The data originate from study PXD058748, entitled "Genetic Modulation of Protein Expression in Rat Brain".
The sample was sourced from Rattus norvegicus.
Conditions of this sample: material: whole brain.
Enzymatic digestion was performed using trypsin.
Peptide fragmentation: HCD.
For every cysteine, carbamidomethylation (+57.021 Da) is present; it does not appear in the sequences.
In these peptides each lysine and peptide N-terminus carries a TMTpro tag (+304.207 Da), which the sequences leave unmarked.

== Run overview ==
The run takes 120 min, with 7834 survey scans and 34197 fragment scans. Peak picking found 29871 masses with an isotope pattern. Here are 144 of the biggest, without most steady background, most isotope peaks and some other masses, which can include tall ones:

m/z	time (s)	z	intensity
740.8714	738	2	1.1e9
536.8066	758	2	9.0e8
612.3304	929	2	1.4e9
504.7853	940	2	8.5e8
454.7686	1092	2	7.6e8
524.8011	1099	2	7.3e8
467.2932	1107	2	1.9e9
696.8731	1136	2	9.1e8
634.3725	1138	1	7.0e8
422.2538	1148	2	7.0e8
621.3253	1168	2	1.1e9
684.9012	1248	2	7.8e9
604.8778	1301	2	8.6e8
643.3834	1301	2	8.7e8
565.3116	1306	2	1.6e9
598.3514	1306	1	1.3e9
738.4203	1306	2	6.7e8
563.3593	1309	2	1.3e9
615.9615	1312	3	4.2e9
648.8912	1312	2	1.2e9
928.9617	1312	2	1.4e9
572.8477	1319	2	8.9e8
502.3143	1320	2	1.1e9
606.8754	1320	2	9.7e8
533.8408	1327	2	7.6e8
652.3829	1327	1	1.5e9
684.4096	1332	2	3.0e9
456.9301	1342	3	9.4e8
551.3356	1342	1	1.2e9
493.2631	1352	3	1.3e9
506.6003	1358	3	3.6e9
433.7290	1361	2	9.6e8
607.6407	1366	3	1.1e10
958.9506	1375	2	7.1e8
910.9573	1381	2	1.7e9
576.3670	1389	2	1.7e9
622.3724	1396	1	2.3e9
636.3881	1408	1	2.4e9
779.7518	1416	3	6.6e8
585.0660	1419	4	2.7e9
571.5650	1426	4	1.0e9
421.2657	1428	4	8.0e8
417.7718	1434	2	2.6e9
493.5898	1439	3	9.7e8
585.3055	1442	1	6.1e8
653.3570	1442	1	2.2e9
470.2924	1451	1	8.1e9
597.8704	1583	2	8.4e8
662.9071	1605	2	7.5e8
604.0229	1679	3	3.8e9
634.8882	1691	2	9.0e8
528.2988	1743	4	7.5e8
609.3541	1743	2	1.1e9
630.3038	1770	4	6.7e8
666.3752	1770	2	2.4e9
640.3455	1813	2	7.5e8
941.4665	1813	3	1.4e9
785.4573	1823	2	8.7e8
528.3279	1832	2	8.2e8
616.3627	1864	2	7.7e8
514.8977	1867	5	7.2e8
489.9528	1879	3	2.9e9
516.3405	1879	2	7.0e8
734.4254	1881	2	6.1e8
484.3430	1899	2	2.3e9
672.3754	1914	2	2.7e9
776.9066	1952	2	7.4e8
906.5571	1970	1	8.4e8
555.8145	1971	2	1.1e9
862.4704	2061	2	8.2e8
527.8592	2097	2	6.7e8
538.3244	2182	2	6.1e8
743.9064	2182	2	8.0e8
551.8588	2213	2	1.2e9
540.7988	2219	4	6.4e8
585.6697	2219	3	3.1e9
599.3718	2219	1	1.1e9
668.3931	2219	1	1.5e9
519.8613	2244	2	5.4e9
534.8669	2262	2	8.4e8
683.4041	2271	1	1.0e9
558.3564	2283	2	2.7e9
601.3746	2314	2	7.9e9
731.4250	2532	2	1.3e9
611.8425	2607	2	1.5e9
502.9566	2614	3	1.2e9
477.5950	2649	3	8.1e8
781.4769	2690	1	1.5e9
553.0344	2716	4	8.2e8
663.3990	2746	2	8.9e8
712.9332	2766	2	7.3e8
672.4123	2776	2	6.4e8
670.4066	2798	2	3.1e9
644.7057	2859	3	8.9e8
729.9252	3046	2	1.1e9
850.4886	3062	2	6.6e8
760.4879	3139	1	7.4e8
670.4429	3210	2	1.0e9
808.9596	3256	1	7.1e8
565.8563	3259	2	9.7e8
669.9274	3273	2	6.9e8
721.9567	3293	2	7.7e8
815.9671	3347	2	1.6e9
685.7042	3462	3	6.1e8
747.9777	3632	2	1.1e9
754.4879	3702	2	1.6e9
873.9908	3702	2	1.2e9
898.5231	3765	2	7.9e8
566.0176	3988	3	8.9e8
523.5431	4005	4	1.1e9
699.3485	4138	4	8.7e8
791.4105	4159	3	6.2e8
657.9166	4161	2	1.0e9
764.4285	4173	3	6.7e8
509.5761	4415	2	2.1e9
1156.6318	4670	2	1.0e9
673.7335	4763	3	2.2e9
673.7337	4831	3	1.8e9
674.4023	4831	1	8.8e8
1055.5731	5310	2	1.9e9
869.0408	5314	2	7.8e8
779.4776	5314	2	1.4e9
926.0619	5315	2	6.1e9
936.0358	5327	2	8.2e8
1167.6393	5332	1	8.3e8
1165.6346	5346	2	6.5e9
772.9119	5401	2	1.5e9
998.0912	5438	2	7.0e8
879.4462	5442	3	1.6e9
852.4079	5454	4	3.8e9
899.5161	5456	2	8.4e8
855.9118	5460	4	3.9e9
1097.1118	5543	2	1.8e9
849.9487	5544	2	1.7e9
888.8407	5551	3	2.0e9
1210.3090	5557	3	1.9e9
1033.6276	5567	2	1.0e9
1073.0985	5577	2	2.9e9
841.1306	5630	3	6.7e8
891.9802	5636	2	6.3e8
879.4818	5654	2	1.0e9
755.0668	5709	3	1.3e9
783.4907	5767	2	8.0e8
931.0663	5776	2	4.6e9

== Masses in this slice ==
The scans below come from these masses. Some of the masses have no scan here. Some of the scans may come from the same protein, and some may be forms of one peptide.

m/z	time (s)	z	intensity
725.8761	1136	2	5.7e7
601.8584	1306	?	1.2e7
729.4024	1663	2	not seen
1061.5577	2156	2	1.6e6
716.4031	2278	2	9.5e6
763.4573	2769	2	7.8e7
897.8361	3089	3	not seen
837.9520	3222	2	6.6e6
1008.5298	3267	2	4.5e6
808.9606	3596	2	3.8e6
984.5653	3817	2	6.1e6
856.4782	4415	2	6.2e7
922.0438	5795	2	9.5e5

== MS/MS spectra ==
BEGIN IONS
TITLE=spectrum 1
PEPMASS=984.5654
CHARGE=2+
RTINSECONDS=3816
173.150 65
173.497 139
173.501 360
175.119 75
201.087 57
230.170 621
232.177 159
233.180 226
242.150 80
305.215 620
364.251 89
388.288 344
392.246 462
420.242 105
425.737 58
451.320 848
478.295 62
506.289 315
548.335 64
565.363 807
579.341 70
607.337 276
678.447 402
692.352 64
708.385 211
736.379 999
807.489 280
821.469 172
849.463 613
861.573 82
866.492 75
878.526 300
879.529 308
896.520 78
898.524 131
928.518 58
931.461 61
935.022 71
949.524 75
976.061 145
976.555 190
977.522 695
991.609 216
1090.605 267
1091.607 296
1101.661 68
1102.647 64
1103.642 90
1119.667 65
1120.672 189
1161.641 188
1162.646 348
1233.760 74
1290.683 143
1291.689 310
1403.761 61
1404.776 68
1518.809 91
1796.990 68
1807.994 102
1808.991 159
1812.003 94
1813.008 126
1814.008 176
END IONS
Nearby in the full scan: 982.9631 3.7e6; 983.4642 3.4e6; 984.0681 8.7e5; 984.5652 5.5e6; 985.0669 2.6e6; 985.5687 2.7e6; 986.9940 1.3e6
Sequences that fit:
1. SNTEIQLAEINK (0.99)
Identified fragments:
m/z 736.379: b4
m/z 451.320: y1
m/z 565.363: y2
m/z 977.522: b6
m/z 305.215: cleaved tag
m/z 849.463: b5
m/z 392.246: b1
m/z 678.447: y3
m/z 506.289: b2
m/z 879.529: y5 13C
m/z 878.526: y5
m/z 1091.607: b7 13C
m/z 807.489: y4
m/z 607.337: b3
m/z 1090.605: b7
m/z 991.609: y6
m/z 708.385: a4
m/z 976.555: precursor-NH3++ 13C
m/z 1161.641: b8
m/z 821.469: a5
m/z 976.061: precursor-NH3++
m/z 1290.683: b9
m/z 364.251: a1
m/z 242.150: int IQ
m/z 949.524: a6
m/z 579.341: a3
m/z 1101.661: y7-H2O
m/z 1404.776: b10 13C
m/z 1119.667: y7
m/z 1102.647: y7-NH3
m/z 548.335: y2-NH3
m/z 478.295: a2
m/z 1403.761: b10
m/z 201.087: int AE

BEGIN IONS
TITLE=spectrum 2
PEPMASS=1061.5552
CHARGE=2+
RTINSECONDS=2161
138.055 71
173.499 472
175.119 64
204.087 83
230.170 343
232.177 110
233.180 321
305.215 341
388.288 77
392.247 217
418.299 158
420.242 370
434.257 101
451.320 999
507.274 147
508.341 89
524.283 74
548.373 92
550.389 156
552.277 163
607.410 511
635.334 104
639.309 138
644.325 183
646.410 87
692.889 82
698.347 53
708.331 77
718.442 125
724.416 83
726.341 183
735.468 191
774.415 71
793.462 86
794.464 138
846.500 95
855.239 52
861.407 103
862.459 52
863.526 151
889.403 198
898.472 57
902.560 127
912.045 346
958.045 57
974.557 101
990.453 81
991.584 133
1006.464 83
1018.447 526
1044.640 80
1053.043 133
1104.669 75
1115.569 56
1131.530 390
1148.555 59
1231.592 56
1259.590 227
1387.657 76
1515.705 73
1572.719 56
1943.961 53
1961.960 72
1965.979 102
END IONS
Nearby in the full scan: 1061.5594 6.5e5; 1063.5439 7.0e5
Sequences that fit:
1. SCSSYELQQQGVK (0.99)
Identified fragments:
m/z 451.320: y1
m/z 1018.447: b6
m/z 607.410: y3
m/z 1131.530: b7
m/z 305.215: cleaved tag
m/z 1259.590: b8
m/z 392.247: b1
m/z 889.403: b5
m/z 735.468: y4
m/z 726.341: b4
m/z 552.277: b2
m/z 550.389: y2
m/z 863.526: y5
m/z 639.309: b3
m/z 1053.043: precursor-NH3++
m/z 991.584: y6
m/z 718.442: y4-NH3
m/z 861.407: a5
m/z 974.557: y6-NH3
m/z 846.500: y5-NH3
m/z 990.453: a6
m/z 708.331: b4-H2O
m/z 1387.657: b9
m/z 1104.669: y7
m/z 524.283: a2
m/z 1515.705: b10
m/z 1231.592: a8
m/z 1572.719: b11
m/z 698.347: a4

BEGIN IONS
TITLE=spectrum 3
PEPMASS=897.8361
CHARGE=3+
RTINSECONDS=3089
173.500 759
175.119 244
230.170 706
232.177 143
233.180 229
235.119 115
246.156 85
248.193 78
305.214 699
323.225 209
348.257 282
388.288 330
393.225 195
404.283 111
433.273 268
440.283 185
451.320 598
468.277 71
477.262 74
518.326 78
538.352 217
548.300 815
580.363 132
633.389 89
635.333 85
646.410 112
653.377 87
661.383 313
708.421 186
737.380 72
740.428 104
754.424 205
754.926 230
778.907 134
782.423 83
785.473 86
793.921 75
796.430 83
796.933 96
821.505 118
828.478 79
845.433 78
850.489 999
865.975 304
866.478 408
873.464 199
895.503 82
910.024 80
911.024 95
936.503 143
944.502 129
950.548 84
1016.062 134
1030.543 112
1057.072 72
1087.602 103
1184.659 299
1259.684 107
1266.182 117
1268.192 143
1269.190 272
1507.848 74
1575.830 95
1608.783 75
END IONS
Sequences that fit:
1. QDLPDAMKPHEIQEK (0.99)
Identified fragments:
m/z 548.300: b2
m/z 305.214: cleaved tag
m/z 451.320: y1
m/z 661.383: b3
m/z 1184.659: y7
m/z 433.273: b1
m/z 754.926: b8++ 13C
m/z 754.424: b8++
m/z 873.464: b5
m/z 708.421: y3
m/z 1016.062: y12++
m/z 580.363: y2
m/z 944.502: b6
m/z 821.505: y4
m/z 740.428: b4-H2O
m/z 1087.602: y6
m/z 633.389: a3
m/z 950.548: y5
m/z 910.024: y10++
m/z 1507.848: b8

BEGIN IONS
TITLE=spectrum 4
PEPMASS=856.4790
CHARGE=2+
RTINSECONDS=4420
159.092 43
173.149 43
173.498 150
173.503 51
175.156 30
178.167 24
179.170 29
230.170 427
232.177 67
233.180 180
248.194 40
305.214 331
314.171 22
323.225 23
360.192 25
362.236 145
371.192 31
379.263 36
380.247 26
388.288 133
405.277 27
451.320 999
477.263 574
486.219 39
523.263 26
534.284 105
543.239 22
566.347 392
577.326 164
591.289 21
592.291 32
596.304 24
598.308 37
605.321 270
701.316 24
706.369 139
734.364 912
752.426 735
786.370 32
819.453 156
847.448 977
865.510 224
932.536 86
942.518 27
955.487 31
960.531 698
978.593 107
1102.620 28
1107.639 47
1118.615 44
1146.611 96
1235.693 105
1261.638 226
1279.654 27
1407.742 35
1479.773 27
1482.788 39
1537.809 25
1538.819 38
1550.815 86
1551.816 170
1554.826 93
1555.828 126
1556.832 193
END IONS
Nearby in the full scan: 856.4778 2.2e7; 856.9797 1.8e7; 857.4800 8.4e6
Sequences that fit:
1. GDGAELIWDK (0.99)
Identified fragments:
m/z 451.320: y1
m/z 847.448: b6
m/z 734.364: b5
m/z 752.426: y3
m/z 960.531: b7
m/z 477.263: b2
m/z 566.347: y2
m/z 305.214: cleaved tag
m/z 605.321: b4
m/z 1261.638: b9
m/z 865.510: y4
m/z 577.326: a4
m/z 819.453: a6
m/z 362.236: b1
m/z 706.369: a5
m/z 978.593: y5
m/z 534.284: b3
m/z 1235.693: y8
m/z 1146.611: b8
m/z 932.536: a7
m/z 1107.639: y6
m/z 1118.615: a8
m/z 159.092: Imm-W
m/z 371.192: int GAEL
m/z 942.518: b7-H2O
m/z 314.171: int AEL

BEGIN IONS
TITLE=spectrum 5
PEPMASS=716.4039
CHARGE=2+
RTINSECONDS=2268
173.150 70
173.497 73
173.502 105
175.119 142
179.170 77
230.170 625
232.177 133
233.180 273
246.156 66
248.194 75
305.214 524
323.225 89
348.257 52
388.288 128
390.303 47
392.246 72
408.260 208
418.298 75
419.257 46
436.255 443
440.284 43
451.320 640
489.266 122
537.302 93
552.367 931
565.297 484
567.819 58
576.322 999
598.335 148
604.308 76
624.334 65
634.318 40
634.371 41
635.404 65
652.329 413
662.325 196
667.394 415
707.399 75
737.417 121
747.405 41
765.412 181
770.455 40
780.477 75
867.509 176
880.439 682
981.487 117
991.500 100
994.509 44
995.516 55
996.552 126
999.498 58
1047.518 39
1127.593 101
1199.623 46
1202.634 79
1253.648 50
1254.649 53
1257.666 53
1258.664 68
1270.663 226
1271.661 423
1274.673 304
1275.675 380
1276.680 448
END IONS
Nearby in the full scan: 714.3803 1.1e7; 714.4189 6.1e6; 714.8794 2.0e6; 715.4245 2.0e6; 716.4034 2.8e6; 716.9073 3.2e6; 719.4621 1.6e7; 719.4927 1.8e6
Sequences that fit:
1. MESIDTK (0.99)
Identified fragments:
m/z 552.367: y2
m/z 880.439: b5
m/z 451.320: y1
m/z 305.214: cleaved tag
m/z 565.297: b2
m/z 436.255: b1
m/z 667.394: y3
m/z 652.329: b3
m/z 408.260: a1
m/z 765.412: b4
m/z 867.509: y5
m/z 996.552: y6
m/z 737.417: a4
m/z 981.487: b6
m/z 537.302: a2
m/z 780.477: y4
m/z 707.399: precursor-H2O++
m/z 624.334: a3
m/z 747.405: b4-H2O
m/z 634.318: b3-H2O

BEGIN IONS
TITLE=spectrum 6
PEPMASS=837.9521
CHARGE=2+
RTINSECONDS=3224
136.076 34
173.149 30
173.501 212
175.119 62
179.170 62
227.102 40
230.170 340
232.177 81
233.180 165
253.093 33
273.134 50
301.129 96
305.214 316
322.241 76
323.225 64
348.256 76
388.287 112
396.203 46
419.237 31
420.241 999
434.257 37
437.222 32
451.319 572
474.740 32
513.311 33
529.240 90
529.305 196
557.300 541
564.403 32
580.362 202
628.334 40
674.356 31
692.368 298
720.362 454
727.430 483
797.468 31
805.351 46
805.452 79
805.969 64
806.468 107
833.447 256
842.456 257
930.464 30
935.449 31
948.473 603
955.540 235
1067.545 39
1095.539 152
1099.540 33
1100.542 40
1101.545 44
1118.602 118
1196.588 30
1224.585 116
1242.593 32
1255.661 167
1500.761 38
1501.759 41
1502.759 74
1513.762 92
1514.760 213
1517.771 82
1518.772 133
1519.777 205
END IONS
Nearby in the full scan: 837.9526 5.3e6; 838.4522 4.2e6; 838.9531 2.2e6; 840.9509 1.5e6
Sequences that fit:
1. DHYLDFEK (0.99)
Identified fragments:
m/z 420.241: b1
m/z 948.473: b5
m/z 451.319: y1
m/z 557.300: b2
m/z 727.430: y3
m/z 720.362: b3
m/z 305.214: cleaved tag
m/z 692.368: a3
m/z 842.456: y4
m/z 833.447: b4
m/z 955.540: y5
m/z 580.362: y2
m/z 529.305: a2
m/z 1255.661: y7
m/z 1095.539: b6
m/z 1118.602: y6
m/z 1224.585: b7
m/z 301.129: int HY
m/z 529.240: int HYLD
m/z 805.452: a4
m/z 273.134: int HY-CO
m/z 628.334: y7++
m/z 1067.545: a6
m/z 136.076: Imm-Y
m/z 474.740: b5++
m/z 1196.588: a7
m/z 930.464: b5-H2O

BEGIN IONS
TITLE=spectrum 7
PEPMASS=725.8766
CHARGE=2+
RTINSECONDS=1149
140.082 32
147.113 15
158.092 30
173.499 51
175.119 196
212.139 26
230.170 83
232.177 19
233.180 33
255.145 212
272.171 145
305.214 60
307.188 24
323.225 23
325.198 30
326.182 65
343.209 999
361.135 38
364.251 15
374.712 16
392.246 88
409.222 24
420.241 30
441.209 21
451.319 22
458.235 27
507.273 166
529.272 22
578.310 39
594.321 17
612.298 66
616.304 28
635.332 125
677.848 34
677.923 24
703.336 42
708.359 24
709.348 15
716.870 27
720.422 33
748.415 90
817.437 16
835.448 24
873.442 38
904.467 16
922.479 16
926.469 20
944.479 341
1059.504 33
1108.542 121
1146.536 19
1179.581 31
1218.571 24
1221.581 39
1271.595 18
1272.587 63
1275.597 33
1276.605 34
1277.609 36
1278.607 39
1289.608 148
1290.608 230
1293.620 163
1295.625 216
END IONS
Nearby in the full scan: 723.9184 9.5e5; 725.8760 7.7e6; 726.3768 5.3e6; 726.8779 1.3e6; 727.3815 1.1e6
Sequences that fit:
1. SDAGISSADAPR (0.99)
Identified fragments:
m/z 343.209: y3
m/z 944.479: y10
m/z 255.145: y2-NH3
m/z 175.119: y1
m/z 507.273: b2
m/z 272.171: y2
m/z 635.332: b4
m/z 1108.542: b9
m/z 748.415: b5
m/z 392.246: b1
m/z 326.182: y3-NH3
m/z 305.214: cleaved tag
m/z 703.336: y7
m/z 578.310: b3
m/z 361.135: int SSAD
m/z 873.442: y9
m/z 1059.504: y11
m/z 720.422: a5
m/z 1179.581: b10
m/z 325.198: y3-H2O
m/z 158.092: y1-NH3
m/z 616.304: y6
m/z 458.235: y4
m/z 716.870: precursor-H2O++
m/z 835.448: b6
m/z 529.272: y5
m/z 441.209: y4-NH3
m/z 926.469: y10-H2O
m/z 817.437: b6-H2O
m/z 904.467: b7-H2O
m/z 922.479: b7
m/z 364.251: a1

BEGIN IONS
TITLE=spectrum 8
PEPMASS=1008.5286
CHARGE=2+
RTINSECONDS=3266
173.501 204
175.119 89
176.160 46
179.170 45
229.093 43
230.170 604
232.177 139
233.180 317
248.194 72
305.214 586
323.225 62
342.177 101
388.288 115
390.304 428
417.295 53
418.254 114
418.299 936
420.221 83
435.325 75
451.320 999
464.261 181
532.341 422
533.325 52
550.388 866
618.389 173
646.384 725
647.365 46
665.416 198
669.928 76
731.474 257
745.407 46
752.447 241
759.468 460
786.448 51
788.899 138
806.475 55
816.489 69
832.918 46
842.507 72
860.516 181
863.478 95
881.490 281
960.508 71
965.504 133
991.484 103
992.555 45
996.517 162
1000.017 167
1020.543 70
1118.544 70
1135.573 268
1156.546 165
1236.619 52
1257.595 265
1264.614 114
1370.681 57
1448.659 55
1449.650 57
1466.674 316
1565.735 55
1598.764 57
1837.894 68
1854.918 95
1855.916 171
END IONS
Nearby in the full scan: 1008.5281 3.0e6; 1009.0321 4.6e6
Sequences that fit:
1. LNNLTCDESDVK (0.99)
Identified fragments:
m/z 451.320: y1
m/z 418.299: b1
m/z 550.388: y2
m/z 646.384: b3
m/z 305.214: cleaved tag
m/z 759.468: b4
m/z 390.304: a1
m/z 532.341: b2
m/z 1466.674: b10
m/z 881.490: y5
m/z 1135.573: b7
m/z 1257.595: y8
m/z 731.474: a4
m/z 752.447: y4
m/z 665.416: y3
m/z 860.516: b5
m/z 618.389: a3
m/z 1000.017: precursor-NH3++
m/z 1156.546: y7
m/z 996.517: y6
m/z 1264.614: b8
m/z 342.177: int NNL
m/z 863.478: y5-H2O
m/z 842.507: b5-H2O
m/z 1118.544: b7-NH3
m/z 1020.543: b6
m/z 1449.650: b10-NH3
m/z 1370.681: y9
m/z 1598.764: y11
m/z 1448.659: b10-H2O
m/z 1565.735: b11
m/z 1236.619: a8
m/z 992.555: a6
m/z 229.093: int NN

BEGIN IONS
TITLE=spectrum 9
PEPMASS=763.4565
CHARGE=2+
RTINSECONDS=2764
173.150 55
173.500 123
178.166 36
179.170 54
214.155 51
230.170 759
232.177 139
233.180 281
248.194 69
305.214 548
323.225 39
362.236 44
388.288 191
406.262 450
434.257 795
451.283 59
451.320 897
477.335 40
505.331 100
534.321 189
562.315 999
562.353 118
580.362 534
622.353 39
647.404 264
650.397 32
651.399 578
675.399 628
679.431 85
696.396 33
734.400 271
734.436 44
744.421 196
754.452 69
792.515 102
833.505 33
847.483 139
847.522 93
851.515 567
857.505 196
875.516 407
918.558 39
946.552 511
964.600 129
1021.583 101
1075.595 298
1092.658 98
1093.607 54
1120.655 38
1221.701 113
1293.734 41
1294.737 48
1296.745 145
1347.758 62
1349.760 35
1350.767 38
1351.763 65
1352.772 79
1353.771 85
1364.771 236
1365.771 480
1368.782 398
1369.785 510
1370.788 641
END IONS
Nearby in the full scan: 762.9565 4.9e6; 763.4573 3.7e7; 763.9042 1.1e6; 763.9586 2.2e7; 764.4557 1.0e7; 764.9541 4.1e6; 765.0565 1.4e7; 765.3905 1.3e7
Sequences that fit:
1. TVGGDLVEK (0.90)
Identified fragments:
m/z 451.320: y1
m/z 305.214: cleaved tag
m/z 580.362: y2
m/z 946.552: b7
m/z 406.262: b1
m/z 1075.595: b8
m/z 734.400: b5
m/z 847.483: b6
m/z 562.353: b3
m/z 792.515: y4
m/z 1021.583: y7
m/z 505.331: b2
m/z 679.431: y3
m/z 754.452: precursor-H2O++
m/z 477.335: a2
m/z 918.558: a7
m/z 1120.655: y8
Probable co-eluting peptide: EQISLAEK/2 at m/z 763.46, with b2 562.315, y3 651.399, b3 675.399, y5 851.515, b5 875.516, y6 964.600, y7 1092.658

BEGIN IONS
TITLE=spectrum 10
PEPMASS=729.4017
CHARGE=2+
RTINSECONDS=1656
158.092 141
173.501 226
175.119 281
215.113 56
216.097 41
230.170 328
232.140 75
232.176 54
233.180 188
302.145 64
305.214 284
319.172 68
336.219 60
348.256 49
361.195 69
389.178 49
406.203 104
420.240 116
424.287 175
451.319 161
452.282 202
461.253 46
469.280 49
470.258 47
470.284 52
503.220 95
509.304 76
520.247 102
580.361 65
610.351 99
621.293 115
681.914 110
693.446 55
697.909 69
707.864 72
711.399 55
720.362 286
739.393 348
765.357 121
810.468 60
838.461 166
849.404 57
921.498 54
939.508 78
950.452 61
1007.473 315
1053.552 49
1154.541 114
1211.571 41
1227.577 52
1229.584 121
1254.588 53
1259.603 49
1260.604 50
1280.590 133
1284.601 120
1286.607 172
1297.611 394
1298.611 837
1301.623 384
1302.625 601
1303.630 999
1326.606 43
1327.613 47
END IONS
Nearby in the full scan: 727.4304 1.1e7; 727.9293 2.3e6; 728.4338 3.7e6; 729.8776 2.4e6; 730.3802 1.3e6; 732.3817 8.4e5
Sequences that fit:
1. DTEDLEK (0.20)
2. DTEDIEK (0.20)
3. other (0.60)
Identified fragments for the first candidate:
m/z 305.214: cleaved tag
m/z 451.319: y1
m/z 765.357: b4
m/z 420.240: b1
m/z 580.361: y2
m/z 693.446: y3

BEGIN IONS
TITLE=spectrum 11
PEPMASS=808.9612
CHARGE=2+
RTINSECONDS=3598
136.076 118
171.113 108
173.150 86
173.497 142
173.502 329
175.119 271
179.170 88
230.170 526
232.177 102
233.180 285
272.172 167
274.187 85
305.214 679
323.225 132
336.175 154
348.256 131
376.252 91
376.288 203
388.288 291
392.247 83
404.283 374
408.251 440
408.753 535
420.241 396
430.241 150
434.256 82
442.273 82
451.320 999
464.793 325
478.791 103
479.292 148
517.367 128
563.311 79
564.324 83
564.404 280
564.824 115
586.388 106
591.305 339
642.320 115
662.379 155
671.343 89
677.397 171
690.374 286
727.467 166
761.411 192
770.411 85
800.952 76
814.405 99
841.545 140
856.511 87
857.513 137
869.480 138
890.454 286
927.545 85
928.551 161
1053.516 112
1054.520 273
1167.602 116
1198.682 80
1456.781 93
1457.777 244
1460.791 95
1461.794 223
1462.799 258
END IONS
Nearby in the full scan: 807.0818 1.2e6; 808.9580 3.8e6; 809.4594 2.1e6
Sequences that fit:
1. DGNVAEYLK (0.99)
Identified fragments:
m/z 451.320: y1
m/z 305.214: cleaved tag
m/z 420.241: b1
m/z 591.305: b3
m/z 890.454: b6
m/z 690.374: b4
m/z 564.404: y2
m/z 761.411: b5
m/z 727.467: y3
m/z 662.379: a4
m/z 136.076: Imm-Y
m/z 1053.516: b7
m/z 856.511: y4
m/z 927.545: y5
m/z 392.247: a1
m/z 563.311: a3

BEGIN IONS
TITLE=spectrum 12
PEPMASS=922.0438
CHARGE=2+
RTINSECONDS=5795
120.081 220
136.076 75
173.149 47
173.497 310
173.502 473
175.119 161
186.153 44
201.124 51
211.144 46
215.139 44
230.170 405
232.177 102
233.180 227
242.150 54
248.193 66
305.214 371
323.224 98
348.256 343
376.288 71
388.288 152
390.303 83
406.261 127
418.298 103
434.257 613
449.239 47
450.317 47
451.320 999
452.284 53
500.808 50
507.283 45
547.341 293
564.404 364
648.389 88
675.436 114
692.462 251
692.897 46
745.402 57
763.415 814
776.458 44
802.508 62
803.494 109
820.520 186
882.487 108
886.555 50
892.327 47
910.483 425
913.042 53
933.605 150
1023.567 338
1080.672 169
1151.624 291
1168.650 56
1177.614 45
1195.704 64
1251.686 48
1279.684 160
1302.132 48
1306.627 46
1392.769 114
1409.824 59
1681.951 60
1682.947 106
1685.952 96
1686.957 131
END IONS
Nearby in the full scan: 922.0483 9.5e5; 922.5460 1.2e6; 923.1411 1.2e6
Sequences that fit:
1. ELTDFLQQLK (0.99)
Identified fragments:
m/z 451.320: y1
m/z 763.415: b4
m/z 434.257: b1
m/z 910.483: b5
m/z 305.214: cleaved tag
m/z 564.404: y2
m/z 1023.567: b6
m/z 547.341: b2
m/z 1151.624: b7
m/z 692.462: y3
m/z 120.081: Imm-F
m/z 820.520: y4
m/z 1080.672: y6
m/z 1279.684: b8
m/z 933.605: y5
m/z 406.261: a1
m/z 1392.769: b9
m/z 675.436: y3-NH3
m/z 803.494: y4-NH3
m/z 882.487: a5
m/z 648.389: b3
m/z 1195.704: y7
m/z 802.508: y4-H2O
m/z 1409.824: y9
m/z 745.402: b4-H2O
m/z 242.150: int LQ
m/z 913.042: precursor-H2O++
m/z 1251.686: a8
m/z 215.139: int LT

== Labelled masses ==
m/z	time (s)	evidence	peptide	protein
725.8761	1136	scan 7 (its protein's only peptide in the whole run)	SDAGISSADAPR	Lingo1 (rests on one peptide)
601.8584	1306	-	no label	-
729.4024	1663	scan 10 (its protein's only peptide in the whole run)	DTEDLEK (only a guess)	Mtdh (or a close relative), if the peptide is right (rests on one peptide)
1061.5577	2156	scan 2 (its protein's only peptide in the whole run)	SCSSYELQQQGVK	Chrm3 (rests on one peptide)
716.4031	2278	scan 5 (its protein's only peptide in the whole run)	MESIDTK	Ythdc1 (rests on one peptide)
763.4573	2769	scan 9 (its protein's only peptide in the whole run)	TVGGDLVEK	Fars2 (rests on one peptide)
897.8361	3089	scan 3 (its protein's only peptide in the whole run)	QDLPDAMKPHEIQEK	Arf6 (rests on one peptide)
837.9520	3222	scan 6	DHYLDFEK	Psd3
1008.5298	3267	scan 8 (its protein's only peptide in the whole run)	LNNLTCDESDVK	Elp4 (rests on one peptide)
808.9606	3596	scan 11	DGNVAEYLK	Tmcc3
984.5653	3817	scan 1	SNTEIQLAEINK	Dzip3
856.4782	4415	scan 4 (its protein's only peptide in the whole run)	GDGAELIWDK	Uba2 (rests on one peptide)
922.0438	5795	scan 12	ELTDFLQQLK	Dzip3

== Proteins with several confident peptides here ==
- Scans 1 and 12: 2 peptides of RING-type E3 ubiquitin transferase (Dzip3, D4A1V8). These scans cover residues 625-636 and 1054-1063 of its 1204 residues.